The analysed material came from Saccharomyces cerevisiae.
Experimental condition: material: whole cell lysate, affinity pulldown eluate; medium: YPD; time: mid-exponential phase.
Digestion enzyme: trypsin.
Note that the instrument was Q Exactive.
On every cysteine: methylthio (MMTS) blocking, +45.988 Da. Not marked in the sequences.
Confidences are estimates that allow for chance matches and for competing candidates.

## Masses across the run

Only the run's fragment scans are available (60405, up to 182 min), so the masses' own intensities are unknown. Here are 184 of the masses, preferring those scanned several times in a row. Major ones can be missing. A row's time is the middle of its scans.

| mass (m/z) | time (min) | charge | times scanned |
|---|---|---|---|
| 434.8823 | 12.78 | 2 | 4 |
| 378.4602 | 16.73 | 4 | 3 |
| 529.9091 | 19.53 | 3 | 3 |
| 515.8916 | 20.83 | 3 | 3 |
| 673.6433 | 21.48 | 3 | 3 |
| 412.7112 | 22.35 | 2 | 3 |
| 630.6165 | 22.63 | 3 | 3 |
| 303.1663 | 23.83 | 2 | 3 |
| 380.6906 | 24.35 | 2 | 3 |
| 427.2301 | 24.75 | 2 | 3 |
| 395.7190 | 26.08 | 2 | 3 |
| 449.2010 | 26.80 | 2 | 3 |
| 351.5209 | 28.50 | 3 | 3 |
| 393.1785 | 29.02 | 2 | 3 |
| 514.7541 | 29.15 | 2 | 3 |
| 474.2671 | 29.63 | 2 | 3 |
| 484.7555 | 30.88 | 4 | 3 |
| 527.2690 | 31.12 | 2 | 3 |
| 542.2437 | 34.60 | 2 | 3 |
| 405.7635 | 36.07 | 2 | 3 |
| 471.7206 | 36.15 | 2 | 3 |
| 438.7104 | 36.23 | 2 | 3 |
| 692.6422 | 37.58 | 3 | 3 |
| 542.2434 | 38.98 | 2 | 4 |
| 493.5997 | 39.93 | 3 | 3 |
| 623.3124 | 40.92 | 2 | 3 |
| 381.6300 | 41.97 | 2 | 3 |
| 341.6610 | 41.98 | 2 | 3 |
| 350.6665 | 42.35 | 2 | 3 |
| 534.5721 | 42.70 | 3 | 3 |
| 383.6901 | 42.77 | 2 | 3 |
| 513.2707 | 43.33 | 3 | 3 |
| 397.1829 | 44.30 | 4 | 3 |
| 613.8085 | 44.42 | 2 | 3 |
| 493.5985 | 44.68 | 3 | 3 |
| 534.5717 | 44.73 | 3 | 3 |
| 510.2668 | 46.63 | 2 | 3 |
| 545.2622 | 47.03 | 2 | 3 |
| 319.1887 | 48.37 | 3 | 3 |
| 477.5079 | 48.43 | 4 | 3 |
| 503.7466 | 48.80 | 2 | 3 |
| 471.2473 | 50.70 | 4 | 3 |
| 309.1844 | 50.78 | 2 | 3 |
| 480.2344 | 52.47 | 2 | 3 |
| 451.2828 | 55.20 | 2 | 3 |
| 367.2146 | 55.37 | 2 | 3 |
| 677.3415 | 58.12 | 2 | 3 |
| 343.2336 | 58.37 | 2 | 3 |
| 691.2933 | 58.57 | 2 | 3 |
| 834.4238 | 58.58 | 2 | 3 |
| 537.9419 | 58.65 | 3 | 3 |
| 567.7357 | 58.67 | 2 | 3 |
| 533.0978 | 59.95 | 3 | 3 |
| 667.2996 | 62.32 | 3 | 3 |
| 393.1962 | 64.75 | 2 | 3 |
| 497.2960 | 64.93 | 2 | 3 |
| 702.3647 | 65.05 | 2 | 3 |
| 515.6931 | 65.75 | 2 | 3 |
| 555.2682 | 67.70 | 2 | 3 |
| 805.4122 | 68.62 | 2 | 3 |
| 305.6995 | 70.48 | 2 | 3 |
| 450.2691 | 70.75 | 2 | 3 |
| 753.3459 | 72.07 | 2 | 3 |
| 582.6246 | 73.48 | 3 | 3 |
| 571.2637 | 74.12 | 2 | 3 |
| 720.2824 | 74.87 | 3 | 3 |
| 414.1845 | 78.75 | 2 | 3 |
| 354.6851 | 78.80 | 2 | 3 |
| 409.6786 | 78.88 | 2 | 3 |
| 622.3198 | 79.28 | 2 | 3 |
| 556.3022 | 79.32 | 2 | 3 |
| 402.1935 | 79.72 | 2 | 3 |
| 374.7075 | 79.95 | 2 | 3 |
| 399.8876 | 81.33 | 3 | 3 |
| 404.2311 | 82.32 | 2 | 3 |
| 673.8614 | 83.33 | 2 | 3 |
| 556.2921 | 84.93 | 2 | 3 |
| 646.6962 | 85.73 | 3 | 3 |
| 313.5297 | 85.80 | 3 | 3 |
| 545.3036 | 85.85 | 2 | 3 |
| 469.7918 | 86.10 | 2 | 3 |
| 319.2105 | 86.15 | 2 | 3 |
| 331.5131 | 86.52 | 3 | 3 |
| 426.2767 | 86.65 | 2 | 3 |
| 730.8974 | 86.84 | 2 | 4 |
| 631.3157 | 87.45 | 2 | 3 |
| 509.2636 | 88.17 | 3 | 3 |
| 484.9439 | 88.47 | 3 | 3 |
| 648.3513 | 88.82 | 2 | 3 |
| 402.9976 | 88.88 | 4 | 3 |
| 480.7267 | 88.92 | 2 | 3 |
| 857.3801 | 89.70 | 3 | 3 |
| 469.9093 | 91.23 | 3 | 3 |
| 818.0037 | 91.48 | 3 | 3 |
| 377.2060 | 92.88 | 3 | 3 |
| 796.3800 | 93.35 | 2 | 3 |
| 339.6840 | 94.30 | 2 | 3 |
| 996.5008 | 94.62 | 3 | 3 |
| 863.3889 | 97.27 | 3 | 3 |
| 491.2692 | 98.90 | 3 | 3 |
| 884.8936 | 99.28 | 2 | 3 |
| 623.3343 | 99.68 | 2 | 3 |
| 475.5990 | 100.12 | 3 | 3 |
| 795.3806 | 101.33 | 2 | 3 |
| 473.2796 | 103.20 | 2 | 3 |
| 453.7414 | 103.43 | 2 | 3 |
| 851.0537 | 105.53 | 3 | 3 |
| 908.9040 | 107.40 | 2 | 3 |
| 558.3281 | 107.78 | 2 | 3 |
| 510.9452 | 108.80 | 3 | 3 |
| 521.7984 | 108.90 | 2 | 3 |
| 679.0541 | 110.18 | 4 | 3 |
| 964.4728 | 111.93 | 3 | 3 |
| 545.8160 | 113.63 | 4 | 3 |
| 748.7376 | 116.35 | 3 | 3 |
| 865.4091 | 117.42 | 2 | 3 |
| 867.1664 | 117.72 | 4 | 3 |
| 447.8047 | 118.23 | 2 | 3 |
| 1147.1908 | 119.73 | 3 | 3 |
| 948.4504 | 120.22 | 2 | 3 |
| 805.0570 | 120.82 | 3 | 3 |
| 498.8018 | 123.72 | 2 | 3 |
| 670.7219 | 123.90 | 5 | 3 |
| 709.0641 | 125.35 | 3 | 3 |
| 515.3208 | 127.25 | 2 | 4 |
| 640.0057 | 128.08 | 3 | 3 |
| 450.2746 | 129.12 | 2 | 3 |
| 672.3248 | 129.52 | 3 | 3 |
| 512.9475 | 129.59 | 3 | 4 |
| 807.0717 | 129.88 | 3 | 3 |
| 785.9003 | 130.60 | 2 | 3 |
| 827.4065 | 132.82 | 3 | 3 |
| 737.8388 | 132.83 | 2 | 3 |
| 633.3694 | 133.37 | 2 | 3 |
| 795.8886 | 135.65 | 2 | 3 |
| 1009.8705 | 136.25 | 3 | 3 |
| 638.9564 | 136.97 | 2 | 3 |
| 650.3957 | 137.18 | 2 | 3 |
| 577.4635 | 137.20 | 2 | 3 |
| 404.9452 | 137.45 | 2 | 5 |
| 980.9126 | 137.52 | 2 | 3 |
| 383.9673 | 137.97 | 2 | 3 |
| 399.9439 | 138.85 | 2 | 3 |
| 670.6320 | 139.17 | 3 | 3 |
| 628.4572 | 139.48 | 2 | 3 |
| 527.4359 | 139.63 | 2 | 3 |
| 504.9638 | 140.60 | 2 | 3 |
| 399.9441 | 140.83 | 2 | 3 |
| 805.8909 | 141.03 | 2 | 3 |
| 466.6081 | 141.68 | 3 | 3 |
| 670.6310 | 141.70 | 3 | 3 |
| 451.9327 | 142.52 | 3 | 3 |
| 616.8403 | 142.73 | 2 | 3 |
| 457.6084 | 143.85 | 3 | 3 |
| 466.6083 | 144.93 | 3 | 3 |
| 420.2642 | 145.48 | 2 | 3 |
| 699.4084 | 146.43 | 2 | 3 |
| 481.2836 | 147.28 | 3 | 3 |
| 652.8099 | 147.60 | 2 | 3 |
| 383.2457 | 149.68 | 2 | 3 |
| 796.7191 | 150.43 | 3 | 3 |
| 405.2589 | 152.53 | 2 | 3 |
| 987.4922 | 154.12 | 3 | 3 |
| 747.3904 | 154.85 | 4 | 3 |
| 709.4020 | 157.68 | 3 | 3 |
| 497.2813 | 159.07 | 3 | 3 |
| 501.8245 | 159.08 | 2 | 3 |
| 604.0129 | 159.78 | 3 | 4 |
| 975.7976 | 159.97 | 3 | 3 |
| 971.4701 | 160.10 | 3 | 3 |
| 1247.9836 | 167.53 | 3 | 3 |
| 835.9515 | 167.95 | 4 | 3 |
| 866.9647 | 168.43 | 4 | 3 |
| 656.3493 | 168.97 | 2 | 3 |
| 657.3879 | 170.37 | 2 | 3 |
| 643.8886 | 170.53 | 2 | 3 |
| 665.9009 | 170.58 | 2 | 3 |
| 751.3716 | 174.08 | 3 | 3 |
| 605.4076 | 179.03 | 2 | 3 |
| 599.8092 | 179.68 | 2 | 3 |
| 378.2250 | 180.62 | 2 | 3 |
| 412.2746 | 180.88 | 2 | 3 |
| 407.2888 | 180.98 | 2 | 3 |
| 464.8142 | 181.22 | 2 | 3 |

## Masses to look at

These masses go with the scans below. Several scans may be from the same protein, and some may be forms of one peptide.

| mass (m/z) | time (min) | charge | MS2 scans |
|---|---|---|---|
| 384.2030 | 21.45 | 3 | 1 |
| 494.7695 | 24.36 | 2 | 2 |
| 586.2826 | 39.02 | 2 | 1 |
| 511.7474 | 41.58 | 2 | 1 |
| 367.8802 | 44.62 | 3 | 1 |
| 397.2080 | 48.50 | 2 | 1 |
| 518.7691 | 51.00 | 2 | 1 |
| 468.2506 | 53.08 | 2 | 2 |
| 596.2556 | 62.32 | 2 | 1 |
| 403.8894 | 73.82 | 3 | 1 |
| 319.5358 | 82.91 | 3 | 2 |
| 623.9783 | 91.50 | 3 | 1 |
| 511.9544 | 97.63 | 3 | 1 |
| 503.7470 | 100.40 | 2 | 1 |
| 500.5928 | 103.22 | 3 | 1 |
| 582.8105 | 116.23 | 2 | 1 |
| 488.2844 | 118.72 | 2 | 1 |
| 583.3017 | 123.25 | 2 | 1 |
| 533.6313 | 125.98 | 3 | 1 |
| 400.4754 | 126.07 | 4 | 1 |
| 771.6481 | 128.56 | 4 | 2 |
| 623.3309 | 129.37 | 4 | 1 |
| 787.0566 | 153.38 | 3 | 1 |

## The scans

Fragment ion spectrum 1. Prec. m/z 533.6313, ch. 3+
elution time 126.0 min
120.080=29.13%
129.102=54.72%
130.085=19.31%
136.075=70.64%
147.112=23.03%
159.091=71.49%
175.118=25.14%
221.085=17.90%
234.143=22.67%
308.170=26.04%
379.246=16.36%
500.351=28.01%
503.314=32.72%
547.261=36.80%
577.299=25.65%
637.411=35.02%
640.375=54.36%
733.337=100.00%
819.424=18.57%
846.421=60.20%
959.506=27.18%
Ranking:
1) NREFWILHGLVSK | 0.99
Peak annotations: 120.080 [imm F], 129.102 [y1-H2O+], 130.085 [y1-NH3+], 147.112 [y1+], 159.091 [imm W], 234.143 [y2+], 308.170 [int(LHG)], 503.314 [y5+], 547.261 [b4+], 577.299 [b9++], 640.375 [y6+], 733.337 [b5+], 846.421 [b6+], 959.506 [b7+]

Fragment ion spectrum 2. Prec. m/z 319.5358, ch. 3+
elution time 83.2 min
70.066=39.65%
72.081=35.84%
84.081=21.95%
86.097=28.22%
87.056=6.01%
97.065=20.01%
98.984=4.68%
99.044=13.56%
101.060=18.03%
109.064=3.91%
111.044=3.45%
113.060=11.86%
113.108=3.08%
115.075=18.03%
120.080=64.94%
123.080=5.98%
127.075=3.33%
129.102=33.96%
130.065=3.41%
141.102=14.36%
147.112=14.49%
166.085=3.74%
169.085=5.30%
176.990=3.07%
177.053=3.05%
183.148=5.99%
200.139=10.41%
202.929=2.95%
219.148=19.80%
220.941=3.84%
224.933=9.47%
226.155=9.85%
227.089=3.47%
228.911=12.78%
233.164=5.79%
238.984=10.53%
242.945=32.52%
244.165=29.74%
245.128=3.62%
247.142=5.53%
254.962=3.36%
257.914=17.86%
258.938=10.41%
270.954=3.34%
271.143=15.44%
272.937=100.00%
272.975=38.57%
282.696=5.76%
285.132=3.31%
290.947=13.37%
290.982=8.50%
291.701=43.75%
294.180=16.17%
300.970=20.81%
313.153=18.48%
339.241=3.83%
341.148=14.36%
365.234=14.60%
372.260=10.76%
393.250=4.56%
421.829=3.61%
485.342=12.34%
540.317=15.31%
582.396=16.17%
Ranking:
1) NLFPLKPK | 0.99
Peak annotations: 70.066 [imm P], 84.081 [imm K-NH3], 86.097 [imm L/I], 87.056 [a1+], 120.080 [imm F], 129.102 [y1-H2O+], 147.112 [y1+], 200.139 [a2+], 226.155 [y2-H2O+], 244.165 [y2+], 291.701 [y5++], 339.241 [int(PLK)], 365.234 [y6++], 372.260 [y3+], 485.342 [y4+], 582.396 [y5+]

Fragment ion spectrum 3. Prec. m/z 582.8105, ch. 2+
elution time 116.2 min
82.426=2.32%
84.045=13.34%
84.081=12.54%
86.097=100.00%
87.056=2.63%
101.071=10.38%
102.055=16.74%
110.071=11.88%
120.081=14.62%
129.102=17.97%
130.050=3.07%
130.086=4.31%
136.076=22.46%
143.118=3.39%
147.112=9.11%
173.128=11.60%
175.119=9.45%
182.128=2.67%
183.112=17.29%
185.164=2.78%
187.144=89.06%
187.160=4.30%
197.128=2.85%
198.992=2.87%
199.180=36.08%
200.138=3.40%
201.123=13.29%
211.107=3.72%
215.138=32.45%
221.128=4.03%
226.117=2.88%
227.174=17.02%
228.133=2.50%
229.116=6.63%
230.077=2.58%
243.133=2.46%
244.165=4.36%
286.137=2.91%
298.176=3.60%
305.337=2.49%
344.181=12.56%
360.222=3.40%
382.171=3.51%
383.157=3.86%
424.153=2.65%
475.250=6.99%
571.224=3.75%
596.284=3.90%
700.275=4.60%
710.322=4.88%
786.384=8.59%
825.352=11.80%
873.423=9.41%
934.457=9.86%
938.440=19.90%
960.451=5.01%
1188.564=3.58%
Ranking:
1) LLLDNGFNMK | 0.98
Peak annotations: 84.081 [imm K-NH3], 86.097 [imm L/I], 87.056 [imm N], 120.081 [imm F], 129.102 [y1-H2O+], 130.086 [y1-NH3+], 147.112 [y1+], 199.180 [a2+], 227.174 [b2+], 596.284 [y5+], 710.322 [y6+], 825.352 [y7+], 938.440 [y8+]

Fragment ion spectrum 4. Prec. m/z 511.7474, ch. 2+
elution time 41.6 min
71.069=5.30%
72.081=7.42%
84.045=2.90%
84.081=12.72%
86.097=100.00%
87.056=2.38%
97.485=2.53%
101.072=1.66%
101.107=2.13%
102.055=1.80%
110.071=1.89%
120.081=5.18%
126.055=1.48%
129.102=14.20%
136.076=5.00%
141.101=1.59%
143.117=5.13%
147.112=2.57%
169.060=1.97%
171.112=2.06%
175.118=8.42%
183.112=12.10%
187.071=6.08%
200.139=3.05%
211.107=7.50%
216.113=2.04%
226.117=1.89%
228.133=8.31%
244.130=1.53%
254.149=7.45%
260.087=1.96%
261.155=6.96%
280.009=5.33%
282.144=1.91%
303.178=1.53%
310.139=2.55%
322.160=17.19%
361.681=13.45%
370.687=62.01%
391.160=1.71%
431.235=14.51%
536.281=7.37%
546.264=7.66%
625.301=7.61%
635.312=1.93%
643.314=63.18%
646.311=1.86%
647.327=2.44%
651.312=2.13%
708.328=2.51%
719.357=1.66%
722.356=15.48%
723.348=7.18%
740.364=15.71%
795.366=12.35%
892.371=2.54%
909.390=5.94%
Ranking:
1) LNSGDFQNK | 0.99
Peak annotations: 84.045 [imm Q-NH3], 84.081 [imm K-NH3], 86.097 [imm L/I], 87.056 [imm N], 101.072 [imm Q], 101.107 [imm K], 120.081 [imm F], 129.102 [y1-H2O+], 147.112 [y1+], 200.139 [a2+], 211.107 [b2-NH3+], 228.133 [b2+], 244.130 [y2-NH3+], 260.087 [int(SGD)], 261.155 [y2+], 391.160 [int(DFQ)], 536.281 [y4+], 651.312 [y5+], 708.328 [y6+], 795.366 [y7+], 892.371 [y8-NH3+]

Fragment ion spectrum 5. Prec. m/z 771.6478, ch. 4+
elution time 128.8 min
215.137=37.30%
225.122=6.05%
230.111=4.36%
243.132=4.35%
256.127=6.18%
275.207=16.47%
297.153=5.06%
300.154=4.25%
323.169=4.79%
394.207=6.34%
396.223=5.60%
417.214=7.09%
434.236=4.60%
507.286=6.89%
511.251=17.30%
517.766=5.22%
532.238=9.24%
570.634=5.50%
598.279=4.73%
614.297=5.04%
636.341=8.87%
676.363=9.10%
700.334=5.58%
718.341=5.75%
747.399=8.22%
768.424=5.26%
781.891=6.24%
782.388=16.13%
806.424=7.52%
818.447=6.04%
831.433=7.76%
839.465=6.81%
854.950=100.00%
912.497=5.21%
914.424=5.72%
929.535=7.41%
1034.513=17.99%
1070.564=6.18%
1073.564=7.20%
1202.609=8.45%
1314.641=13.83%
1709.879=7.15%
Ranking:
1) EIGYSPAINDTTLPPQAIEYAALQHDKK | 0.90
Peak annotations: 215.137 [a2+], 225.122 [b2-H2O+], 243.132 [b2+], 256.127 [int(SPA)], 275.207 [y2+], 297.153 [int(PQA)], 300.154 [b3+], 323.169 [int(PPQ)], 394.207 [int(PPQA)], 396.223 [int(PAIN)], 507.286 [int(PPQAI)], 511.251 [int(PAIND)], 532.238 [b5-H2O+], 700.334 [b7-H2O+], 718.341 [b7+], 768.424 [y6+], 806.424 [y14++], 839.465 [y7+], 854.950 [y15++], 1073.564 [y9+], 1202.609 [y10+]

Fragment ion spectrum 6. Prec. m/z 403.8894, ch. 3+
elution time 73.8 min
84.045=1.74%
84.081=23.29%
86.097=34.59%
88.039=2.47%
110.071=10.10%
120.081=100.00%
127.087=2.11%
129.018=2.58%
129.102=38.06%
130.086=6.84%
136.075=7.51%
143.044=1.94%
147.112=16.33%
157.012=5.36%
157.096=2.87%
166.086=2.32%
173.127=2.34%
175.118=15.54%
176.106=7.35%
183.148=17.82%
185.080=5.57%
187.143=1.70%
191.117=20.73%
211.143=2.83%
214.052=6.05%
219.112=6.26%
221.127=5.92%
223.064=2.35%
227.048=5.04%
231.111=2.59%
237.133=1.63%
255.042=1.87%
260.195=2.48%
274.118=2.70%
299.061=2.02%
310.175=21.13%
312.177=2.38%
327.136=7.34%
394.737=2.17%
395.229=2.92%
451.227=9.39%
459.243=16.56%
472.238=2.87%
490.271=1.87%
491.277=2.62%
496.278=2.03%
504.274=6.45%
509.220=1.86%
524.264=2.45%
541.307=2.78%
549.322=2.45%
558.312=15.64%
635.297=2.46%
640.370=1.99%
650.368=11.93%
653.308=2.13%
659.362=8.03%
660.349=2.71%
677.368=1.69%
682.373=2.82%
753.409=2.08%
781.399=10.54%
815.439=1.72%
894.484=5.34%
Ranking:
1) FAPIKEVDYK | 0.99
Peak annotations: 84.045 [imm E-H2O], 84.081 [imm K-NH3], 86.097 [imm L/I], 88.039 [imm D], 120.081 [imm F], 129.102 [y1-H2O+], 130.086 [y1-NH3+], 136.075 [imm Y], 147.112 [y1+], 183.148 [int(PI-CO)], 191.117 [a2+], 211.143 [int(PI)], 219.112 [b2+], 310.175 [y2+], 472.238 [int(KEVD)], 496.278 [y8++], 524.264 [y4+], 635.297 [y5-H2O+], 653.308 [y5+], 682.373 [int(PIKEVD)], 781.399 [y6+], 894.484 [y7+]

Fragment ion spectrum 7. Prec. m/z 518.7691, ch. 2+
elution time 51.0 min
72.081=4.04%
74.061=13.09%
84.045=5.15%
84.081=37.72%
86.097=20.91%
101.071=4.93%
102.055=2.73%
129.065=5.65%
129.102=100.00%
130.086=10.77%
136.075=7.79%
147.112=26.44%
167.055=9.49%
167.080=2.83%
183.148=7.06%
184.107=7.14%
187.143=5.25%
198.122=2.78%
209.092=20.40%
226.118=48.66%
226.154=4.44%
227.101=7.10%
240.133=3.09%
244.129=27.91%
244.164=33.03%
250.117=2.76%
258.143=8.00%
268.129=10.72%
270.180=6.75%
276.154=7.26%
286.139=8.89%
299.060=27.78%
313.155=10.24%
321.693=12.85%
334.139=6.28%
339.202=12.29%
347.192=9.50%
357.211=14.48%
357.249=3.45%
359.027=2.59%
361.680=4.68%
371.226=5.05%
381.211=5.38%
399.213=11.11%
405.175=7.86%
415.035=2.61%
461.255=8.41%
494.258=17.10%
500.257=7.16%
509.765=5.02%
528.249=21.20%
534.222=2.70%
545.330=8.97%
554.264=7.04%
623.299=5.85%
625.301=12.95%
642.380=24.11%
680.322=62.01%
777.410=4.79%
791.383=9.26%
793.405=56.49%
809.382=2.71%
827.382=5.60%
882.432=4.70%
Ranking:
1) DKIGEFAEK | 0.99
Peak annotations: 84.045 [imm E-H2O], 84.081 [imm K-NH3], 86.097 [imm L/I], 102.055 [imm E], 129.102 [y1-H2O+], 130.086 [y1-NH3+], 147.112 [y1+], 226.118 [b2-H2O+], 227.101 [b2-NH3+], 244.129 [b2+], 258.143 [y2-H2O+], 276.154 [y2+], 334.139 [int(GEF)], 339.202 [b3-H2O+], 347.192 [y3+], 357.211 [b3+], 405.175 [int(GEFA)], 461.255 [y8++], 494.258 [y4+], 509.765 [prec-H2O++], 623.299 [y5+], 680.322 [y6+], 793.405 [y7+]

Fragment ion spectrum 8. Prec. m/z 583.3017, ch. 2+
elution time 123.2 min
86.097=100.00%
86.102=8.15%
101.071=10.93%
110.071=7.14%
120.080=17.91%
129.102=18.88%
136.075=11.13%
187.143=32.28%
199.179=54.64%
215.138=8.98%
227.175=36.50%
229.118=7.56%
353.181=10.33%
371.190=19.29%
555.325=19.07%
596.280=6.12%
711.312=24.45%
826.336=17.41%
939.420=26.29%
Compared with scan 3, the neutral mass is about 0.98 Da heavier. The peaks in common include scan 3's b2+ and y5+. Shifted by that mass: that scan's y6+ to 711.312, y7+ to 826.336, y8+ to 939.420.
Ranking:
1) LLLDN[+0.9840]GFNMK | 0.85
2) another sequence or form | 0.15
Peak annotations: 86.097 [imm L/I], 120.080 [imm F], 129.102 [y1-H2O+], 199.179 [a2+], 227.175 [b2+], 229.118 [int(LD)], 596.280 [y5+], 711.312 [y6+], 826.336 [y7+], 939.420 [y8+]

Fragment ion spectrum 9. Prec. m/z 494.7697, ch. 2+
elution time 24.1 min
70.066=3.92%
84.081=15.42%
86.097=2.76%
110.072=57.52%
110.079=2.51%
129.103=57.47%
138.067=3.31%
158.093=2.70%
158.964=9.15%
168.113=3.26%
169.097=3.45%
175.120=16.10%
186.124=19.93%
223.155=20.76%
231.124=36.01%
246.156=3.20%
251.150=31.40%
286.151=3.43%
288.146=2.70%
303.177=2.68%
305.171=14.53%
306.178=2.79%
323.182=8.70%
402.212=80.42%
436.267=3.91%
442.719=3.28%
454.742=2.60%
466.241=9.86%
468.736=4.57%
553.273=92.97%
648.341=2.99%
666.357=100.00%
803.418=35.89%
Ranking:
1) GKHLSYQR | 0.99
Peak annotations: 84.081 [imm K-NH3], 86.097 [imm L/I], 110.072 [imm H], 158.093 [y1-NH3+], 168.113 [b2-H2O+], 169.097 [b2-NH3+], 175.120 [y1+], 186.124 [b2+], 223.155 [int(HL-CO)], 251.150 [int(HL)], 286.151 [y2-NH3+], 303.177 [y2+], 305.171 [b3-H2O+], 323.182 [b3+], 402.212 [y6++], 436.267 [b4+], 466.241 [y3+], 553.273 [y4+], 648.341 [y5-H2O+], 666.357 [y5+], 803.418 [y6+]

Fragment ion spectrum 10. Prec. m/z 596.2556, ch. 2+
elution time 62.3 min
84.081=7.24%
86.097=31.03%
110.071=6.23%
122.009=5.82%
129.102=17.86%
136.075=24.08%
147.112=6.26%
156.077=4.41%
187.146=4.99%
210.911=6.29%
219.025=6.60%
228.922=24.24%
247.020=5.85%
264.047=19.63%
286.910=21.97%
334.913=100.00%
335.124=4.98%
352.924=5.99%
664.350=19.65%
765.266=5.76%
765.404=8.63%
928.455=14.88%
Ranking:
1) CNYTSSELTK | 0.90
Peak annotations: 84.081 [imm K-NH3], 86.097 [imm L/I], 122.009 [a1+], 129.102 [y1-H2O+], 136.075 [imm Y], 147.112 [y1+], 247.020 [b2-NH3+], 264.047 [b2+], 664.350 [y6+], 765.404 [y7+], 928.455 [y8+]

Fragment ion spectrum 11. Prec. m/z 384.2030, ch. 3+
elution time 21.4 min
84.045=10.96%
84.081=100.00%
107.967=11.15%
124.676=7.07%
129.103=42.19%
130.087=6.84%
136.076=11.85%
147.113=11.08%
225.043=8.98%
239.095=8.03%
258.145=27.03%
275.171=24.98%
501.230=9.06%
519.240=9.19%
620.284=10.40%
Ranking:
1) KITTSTEDQK | 0.90
Peak annotations: 84.045 [imm E-H2O], 84.081 [imm K-NH3], 129.103 [y1-H2O+], 130.087 [y1-NH3+], 147.113 [y1+], 258.145 [y2-NH3+], 275.171 [y2+], 501.230 [y4-H2O+], 519.240 [y4+], 620.284 [y5+]

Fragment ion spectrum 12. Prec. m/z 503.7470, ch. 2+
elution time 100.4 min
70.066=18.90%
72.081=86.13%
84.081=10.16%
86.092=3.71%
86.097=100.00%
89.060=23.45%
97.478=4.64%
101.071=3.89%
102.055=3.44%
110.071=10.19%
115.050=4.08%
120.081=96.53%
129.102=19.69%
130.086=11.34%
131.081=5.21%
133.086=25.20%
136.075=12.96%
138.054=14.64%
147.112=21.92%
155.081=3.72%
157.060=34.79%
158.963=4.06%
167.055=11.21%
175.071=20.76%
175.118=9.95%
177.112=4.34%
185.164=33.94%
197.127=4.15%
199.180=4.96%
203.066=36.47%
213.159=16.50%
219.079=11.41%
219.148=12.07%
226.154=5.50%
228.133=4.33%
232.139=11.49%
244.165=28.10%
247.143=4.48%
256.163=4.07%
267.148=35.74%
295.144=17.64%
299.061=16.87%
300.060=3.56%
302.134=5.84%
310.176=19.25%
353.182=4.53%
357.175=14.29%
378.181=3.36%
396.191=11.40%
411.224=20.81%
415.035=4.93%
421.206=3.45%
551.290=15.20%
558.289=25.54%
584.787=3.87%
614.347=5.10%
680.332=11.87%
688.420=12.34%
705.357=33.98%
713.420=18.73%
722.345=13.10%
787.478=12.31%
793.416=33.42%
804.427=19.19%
Ranking:
1) SDVFFTYK | 0.99
Peak annotations: 72.081 [imm V], 84.081 [imm K-NH3], 120.081 [imm F], 129.102 [y1-H2O+], 130.086 [y1-NH3+], 136.075 [imm Y], 147.112 [y1+], 175.071 [a2+], 203.066 [b2+], 302.134 [b3+], 310.176 [y2+], 353.182 [y5++], 378.181 [int(FFT-H2O)], 396.191 [int(FFT)], 411.224 [y3+], 558.289 [y4+], 705.357 [y5+], 804.427 [y6+]

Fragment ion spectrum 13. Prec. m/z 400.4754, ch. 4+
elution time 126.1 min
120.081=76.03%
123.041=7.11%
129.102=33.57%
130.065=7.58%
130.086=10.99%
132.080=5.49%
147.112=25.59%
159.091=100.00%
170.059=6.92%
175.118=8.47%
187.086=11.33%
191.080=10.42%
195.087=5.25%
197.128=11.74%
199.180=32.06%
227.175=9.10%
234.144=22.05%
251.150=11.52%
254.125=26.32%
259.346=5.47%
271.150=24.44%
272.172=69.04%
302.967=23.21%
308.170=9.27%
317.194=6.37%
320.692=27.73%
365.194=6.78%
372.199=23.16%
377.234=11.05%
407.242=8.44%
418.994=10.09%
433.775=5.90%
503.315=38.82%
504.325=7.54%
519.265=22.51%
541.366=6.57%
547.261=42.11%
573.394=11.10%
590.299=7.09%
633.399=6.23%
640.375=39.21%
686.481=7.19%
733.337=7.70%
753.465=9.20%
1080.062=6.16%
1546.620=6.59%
Same neutral mass as scan 1, at another charge and at about the same time. Shared peaks include that scan's b4+, b5+, y1+, y2+, y5+ and y6+.
Ranking:
1) NREFWILHGLVSK | 0.99
Peak annotations: 120.081 [imm F], 129.102 [y1-H2O+], 130.086 [y1-NH3+], 147.112 [y1+], 159.091 [imm W], 195.087 [int(HG)], 199.180 [int(IL-CO)], 227.175 [int(IL)], 234.144 [y2+], 251.150 [int(LH)], 254.125 [b2-NH3+], 271.150 [b2+], 308.170 [int(LHG)], 320.692 [y6++], 372.199 [a3+], 377.234 [y7++], 407.242 [int(HGLV)], 433.775 [y8++], 503.315 [y5+], 519.265 [a4+], 547.261 [b4+], 640.375 [y6+], 733.337 [b5+], 753.465 [y7+]

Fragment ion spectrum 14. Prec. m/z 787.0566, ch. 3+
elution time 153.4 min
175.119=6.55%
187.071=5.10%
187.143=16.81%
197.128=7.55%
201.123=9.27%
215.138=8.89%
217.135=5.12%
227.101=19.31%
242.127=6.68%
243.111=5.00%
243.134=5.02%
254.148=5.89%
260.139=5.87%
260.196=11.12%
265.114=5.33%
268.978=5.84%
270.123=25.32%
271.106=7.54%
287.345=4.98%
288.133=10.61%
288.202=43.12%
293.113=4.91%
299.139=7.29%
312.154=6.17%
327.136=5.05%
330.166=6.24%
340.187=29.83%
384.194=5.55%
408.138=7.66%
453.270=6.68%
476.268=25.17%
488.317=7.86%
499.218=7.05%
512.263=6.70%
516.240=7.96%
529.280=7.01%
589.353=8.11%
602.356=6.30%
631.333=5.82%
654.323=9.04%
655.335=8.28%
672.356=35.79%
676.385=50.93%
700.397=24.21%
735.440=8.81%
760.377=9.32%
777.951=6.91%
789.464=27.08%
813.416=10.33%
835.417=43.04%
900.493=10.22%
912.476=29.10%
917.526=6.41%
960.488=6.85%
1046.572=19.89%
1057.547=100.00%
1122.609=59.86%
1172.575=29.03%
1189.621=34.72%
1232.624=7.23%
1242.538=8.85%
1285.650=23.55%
Ranking:
1) KDDLSIYYEDAEQLSLSELK | 0.99
Peak annotations: 227.101 [b2-NH3+], 260.196 [y2+], 312.154 [int(LSE-H2O)], 330.166 [int(LSE)], 408.138 [int(YED)], 476.268 [y4+], 589.353 [y5+], 655.335 [b6-NH3+], 672.356 [b6+], 676.385 [y6+], 789.464 [y7+], 835.417 [b7+], 900.493 [y8-NH3+], 917.526 [y8+], 1046.572 [y9+], 1232.624 [y11+], 1242.538 [b10+]

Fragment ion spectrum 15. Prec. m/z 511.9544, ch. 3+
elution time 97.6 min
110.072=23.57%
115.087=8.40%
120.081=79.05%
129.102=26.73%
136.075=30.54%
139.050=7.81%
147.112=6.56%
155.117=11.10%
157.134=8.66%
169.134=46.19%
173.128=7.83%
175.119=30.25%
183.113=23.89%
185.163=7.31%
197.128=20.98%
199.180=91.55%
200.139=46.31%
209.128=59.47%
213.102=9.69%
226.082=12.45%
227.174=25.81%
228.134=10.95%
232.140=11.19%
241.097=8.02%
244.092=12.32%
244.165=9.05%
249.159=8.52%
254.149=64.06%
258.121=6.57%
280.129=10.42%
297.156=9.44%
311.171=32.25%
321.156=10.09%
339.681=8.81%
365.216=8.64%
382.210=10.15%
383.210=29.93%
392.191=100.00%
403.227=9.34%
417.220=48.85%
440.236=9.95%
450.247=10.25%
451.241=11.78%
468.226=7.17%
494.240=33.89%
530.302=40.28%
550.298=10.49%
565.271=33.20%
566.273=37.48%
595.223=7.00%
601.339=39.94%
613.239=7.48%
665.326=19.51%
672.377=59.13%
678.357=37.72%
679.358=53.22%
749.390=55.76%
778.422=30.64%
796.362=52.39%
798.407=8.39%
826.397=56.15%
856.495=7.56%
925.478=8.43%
Ranking:
1) HLAEVQAIAAIGQGR | 0.99
Peak annotations: 110.072 [imm H], 175.119 [y1+], 232.140 [y2+], 339.681 [b6++], 417.220 [y4+], 530.302 [y5+], 550.298 [b5+], 601.339 [y6+], 672.377 [y7+], 678.357 [b6+], 749.390 [b7+], 856.495 [y9+]

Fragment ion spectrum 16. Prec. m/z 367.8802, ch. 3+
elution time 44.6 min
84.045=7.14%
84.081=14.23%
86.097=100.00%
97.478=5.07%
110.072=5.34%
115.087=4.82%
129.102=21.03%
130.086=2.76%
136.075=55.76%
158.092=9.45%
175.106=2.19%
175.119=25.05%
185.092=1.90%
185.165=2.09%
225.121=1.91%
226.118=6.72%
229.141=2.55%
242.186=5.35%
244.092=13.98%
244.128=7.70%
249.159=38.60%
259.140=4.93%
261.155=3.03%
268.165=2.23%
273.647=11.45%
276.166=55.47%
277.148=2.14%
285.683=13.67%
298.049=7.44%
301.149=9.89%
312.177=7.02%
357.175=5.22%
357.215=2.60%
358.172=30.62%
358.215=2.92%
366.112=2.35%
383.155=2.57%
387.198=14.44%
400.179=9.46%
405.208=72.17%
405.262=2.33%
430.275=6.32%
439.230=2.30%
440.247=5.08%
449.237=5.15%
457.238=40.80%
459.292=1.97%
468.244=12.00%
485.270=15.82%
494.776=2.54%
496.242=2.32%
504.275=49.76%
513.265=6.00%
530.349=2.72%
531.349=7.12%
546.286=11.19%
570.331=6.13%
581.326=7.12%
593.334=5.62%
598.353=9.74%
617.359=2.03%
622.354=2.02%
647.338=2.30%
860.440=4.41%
Ranking:
1) LKDQIVETR | 0.99
Peak annotations: 84.045 [imm E-H2O], 84.081 [imm K-NH3], 86.097 [imm L/I], 158.092 [y1-NH3+], 175.119 [y1+], 242.186 [b2+], 244.092 [int(DQ)], 244.128 [y4-NH3++], 259.140 [y2-NH3+], 276.166 [y2+], 357.175 [int(DQI)], 357.215 [b3+], 387.198 [y3-H2O+], 405.208 [y3+], 468.244 [b4-NH3+], 485.270 [b4+], 494.776 [y8++], 504.275 [y4+], 581.326 [b5-NH3+], 598.353 [b5+], 617.359 [y5+], 860.440 [y7+]

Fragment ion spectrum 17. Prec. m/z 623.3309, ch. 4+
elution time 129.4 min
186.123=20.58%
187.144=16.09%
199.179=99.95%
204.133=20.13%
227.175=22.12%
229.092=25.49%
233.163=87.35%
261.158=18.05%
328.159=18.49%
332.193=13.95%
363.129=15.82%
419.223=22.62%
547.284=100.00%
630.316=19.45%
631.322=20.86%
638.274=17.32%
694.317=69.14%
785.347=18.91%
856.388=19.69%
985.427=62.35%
Ranking: not identified

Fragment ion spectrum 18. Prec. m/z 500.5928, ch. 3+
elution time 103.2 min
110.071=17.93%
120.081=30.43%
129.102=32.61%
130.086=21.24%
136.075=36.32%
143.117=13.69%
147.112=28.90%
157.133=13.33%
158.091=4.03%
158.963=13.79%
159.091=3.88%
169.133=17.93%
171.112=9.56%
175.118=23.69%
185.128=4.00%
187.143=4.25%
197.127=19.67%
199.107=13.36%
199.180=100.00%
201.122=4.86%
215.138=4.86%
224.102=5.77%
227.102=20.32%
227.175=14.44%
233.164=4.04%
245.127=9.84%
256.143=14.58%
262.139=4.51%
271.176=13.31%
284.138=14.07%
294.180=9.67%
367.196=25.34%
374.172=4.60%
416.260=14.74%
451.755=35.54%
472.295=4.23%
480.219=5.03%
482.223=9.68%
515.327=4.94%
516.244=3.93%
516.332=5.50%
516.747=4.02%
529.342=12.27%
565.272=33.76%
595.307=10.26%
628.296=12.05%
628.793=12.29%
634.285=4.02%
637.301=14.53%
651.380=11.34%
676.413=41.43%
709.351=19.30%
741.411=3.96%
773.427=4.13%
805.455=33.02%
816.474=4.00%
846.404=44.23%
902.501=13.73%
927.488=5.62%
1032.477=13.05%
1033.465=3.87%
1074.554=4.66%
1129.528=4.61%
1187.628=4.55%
Ranking:
1) LLGSPWHNIDGYK | 0.99
Peak annotations: 110.071 [imm H], 129.102 [y1-H2O+], 130.086 [y1-NH3+], 136.075 [imm Y], 143.117 [int(LG-CO)], 147.112 [y1+], 159.091 [imm W], 171.112 [int(LG)], 199.180 [a2+], 227.175 [b2+], 256.143 [int(PW-CO)], 284.138 [int(PW)], 367.196 [y3+], 480.219 [int(HNID)], 482.223 [y4+], 516.747 [y8++], 565.272 [y9++], 595.307 [y5+], 628.296 [y11-H2O++], 628.793 [y11-H2O++ 13C], 637.301 [y11++], 709.351 [y6+], 846.404 [y7+], 1032.477 [y8+], 1129.528 [y9+]

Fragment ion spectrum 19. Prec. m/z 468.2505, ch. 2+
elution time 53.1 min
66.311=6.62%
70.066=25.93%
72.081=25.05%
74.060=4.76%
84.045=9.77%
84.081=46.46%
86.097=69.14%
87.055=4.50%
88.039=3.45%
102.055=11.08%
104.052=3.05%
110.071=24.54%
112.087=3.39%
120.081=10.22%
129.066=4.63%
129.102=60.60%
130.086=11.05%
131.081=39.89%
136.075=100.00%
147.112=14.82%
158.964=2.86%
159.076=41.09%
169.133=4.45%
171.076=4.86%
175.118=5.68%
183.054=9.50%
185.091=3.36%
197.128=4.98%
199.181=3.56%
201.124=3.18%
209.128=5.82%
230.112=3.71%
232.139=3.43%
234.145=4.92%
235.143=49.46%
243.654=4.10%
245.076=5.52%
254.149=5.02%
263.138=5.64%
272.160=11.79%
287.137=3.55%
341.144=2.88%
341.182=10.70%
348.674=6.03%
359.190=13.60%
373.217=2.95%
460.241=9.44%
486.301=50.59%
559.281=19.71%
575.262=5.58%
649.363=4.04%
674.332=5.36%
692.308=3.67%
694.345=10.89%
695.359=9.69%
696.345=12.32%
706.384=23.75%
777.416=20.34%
Ranking:
1) SAAGYPLTR | 0.99
Peak annotations: 70.066 [imm P], 74.060 [imm T], 86.097 [imm L/I], 112.087 [imm R-NH3], 129.066 [int(AG)], 131.081 [a2+], 136.075 [imm Y], 159.076 [b2+], 175.118 [y1+], 230.112 [b3+], 235.143 [y4-NH3++], 243.654 [y4++], 287.137 [b4+], 486.301 [y4+], 649.363 [y5+], 706.384 [y6+], 777.416 [y7+]

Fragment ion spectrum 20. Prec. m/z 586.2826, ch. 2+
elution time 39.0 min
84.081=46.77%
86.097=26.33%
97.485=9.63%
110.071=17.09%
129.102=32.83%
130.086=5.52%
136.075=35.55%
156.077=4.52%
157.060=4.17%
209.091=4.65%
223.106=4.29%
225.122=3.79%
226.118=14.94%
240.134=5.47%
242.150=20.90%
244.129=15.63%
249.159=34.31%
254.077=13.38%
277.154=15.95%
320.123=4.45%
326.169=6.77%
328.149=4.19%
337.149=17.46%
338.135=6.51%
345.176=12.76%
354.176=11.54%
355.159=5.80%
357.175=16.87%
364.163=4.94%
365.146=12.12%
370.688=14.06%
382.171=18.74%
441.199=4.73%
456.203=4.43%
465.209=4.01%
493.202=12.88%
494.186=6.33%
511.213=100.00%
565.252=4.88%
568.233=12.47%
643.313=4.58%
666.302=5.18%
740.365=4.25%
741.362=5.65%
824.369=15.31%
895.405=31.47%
Ranking:
1) YLASATSESSR | 0.90
Peak annotations: 86.097 [imm L/I], 136.075 [imm Y], 249.159 [a2+], 277.154 [b2+], 565.252 [y5+], 666.302 [y6+], 824.369 [y8+], 895.405 [y9+]

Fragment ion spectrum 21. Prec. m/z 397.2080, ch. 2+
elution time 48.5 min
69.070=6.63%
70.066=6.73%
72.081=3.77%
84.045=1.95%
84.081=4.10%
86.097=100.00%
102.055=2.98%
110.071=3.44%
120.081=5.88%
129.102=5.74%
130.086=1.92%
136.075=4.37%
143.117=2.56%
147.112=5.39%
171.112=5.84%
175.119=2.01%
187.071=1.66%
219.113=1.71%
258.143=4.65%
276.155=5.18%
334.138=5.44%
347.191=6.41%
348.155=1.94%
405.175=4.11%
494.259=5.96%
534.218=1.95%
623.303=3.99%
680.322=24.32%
Relative to scan 7, the neutral mass is about 243.12 Da lighter. Recurring here: scan 7's y1+, y2+, y3+, y4+, y5+ and y6+.
Ranking:
1) IGEFAEK | 0.99
Peak annotations: 84.045 [imm E-H2O], 84.081 [imm K-NH3], 86.097 [imm L/I], 102.055 [imm E], 120.081 [imm F], 129.102 [y1-H2O+], 130.086 [y1-NH3+], 143.117 [a2+], 147.112 [y1+], 171.112 [b2+], 187.071 [int(GE)], 219.113 [int(FA)], 258.143 [y2-H2O+], 276.155 [y2+], 334.138 [int(GEF)], 347.191 [y3+], 348.155 [int(EFA)], 405.175 [int(GEFA)], 494.259 [y4+], 623.303 [y5+], 680.322 [y6+]

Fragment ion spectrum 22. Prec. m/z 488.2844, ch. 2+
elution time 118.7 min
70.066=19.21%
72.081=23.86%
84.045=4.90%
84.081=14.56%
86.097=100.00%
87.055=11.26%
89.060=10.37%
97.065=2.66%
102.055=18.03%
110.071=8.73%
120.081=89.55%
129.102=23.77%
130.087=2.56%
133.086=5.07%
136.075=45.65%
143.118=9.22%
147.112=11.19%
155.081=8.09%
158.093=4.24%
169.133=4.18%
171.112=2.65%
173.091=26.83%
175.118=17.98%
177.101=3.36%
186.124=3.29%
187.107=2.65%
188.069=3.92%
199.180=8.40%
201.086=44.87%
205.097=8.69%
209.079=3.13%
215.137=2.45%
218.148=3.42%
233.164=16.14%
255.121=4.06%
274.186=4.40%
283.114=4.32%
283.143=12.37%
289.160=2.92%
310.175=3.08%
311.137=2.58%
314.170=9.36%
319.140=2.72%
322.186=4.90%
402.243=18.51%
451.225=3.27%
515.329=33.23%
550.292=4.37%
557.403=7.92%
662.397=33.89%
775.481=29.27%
Ranking:
1) AELFLLNR | 0.99
Peak annotations: 84.045 [imm E-H2O], 86.097 [imm L/I], 87.055 [imm N], 102.055 [imm E], 120.081 [imm F], 158.093 [y1-NH3+], 173.091 [a2+], 175.118 [y1+], 201.086 [b2+], 289.160 [y2+], 314.170 [b3+], 402.243 [y3+], 515.329 [y4+], 662.397 [y5+], 775.481 [y6+]

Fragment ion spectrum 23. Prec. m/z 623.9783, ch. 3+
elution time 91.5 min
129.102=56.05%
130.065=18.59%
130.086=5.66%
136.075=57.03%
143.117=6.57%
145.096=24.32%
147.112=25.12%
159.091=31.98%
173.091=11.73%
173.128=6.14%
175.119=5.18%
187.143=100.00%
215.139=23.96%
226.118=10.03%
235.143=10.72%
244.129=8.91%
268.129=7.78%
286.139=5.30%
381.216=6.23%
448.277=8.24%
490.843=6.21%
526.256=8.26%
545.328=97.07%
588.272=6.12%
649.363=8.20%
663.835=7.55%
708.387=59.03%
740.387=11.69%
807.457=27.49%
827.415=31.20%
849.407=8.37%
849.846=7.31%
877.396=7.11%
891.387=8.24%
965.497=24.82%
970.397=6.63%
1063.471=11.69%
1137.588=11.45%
Ranking:
1) ATSTDKESGWVYPTSIK | 0.99
Peak annotations: 129.102 [y1-H2O+], 130.086 [y1-NH3+], 136.075 [imm Y], 145.096 [a2+], 147.112 [y1+], 159.091 [imm W], 173.091 [b2+], 244.129 [int(DK)], 268.129 [int(PTS-H2O)], 286.139 [int(PTS)], 448.277 [y4+], 545.328 [y5+], 708.387 [y6+], 807.457 [y7+], 849.407 [y15++], 877.396 [b9+], 1063.471 [b10+], 1137.588 [y10+]

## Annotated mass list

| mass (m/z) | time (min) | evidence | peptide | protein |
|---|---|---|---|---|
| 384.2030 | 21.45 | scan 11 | KITTSTEDQK | SRP68 |
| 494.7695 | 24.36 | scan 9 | GKHLSYQR | RPL33A (or a close relative) |
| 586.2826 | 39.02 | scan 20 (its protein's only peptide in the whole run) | YLASATSESSR | GID7 (rests on one peptide) |
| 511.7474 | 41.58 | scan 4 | LNSGDFQNK | YDR222W |
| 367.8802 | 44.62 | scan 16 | LKDQIVETR | ERG27 |
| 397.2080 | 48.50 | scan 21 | IGEFAEK | SLC1 |
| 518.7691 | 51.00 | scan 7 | DKIGEFAEK | SLC1 |
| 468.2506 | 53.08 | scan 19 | SAAGYPLTR | YLH47 |
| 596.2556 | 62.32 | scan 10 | CNYTSSELTK | PRO1 |
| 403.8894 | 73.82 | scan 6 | FAPIKEVDYK | YDR222W |
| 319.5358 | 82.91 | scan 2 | NLFPLKPK | SRP68 |
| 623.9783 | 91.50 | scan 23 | ATSTDKESGWVYPTSIK | YDR222W |
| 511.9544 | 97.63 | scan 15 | HLAEVQAIAAIGQGR | PRO1 |
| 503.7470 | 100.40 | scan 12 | SDVFFTYK | ALG12 |
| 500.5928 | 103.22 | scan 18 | LLGSPWHNIDGYK | ERG27 |
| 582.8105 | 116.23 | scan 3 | LLLDNGFNMK | SRP68 |
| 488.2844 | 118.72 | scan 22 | AELFLLNR | PIK1 |
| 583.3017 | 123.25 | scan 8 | LLLDN[+0.9840]GFNMK | SRP68 |
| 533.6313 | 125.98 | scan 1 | NREFWILHGLVSK | PRO1 |
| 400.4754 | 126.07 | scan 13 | NREFWILHGLVSK | PRO1 |
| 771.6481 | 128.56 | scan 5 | EIGYSPAINDTTLPPQAIEYAALQHDKK | SLC1 |
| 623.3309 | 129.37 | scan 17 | unknown | - |
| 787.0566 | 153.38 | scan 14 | KDDLSIYYEDAEQLSLSELK | YLH47 |

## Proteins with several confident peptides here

- Scans 1, 10, 13 and 15: 3 peptides of Glutamate 5-kinase (PRO1, P32264). These scans cover residues 74-88, 309-321 and 387-396 of its 428 residues.
- Scans 2, 3, 8 and 11: 3 peptides of Signal recognition particle subunit SRP68 (SRP68, P38687). These scans cover residues 236-255 and 526-533 of its 599 residues.
- Scans 4, 6 and 23: 3 peptides of SVF1-like protein YDR222W (YDR222W, Q04925). These scans cover residues 11-20, 243-251 and 335-351 of its 415 residues.
- Scans 5, 7 and 21: 3 peptides of 1-acyl-sn-glycerol-3-phosphate acyltransferase (SLC1, P33333). These scans cover residues 225-233 and 244-271 of its 303 residues.
- Scans 14 and 19: 2 peptides of LETM1 domain-containing protein YLH47, mitochondrial (YLH47, Q06493). These scans cover residues 113-121 and 283-302 of its 454 residues.
- Scans 16 and 18: 2 peptides of 3-keto-steroid reductase ERG27 (ERG27, Q12452). These scans cover residues 261-273 and 336-344 of its 347 residues.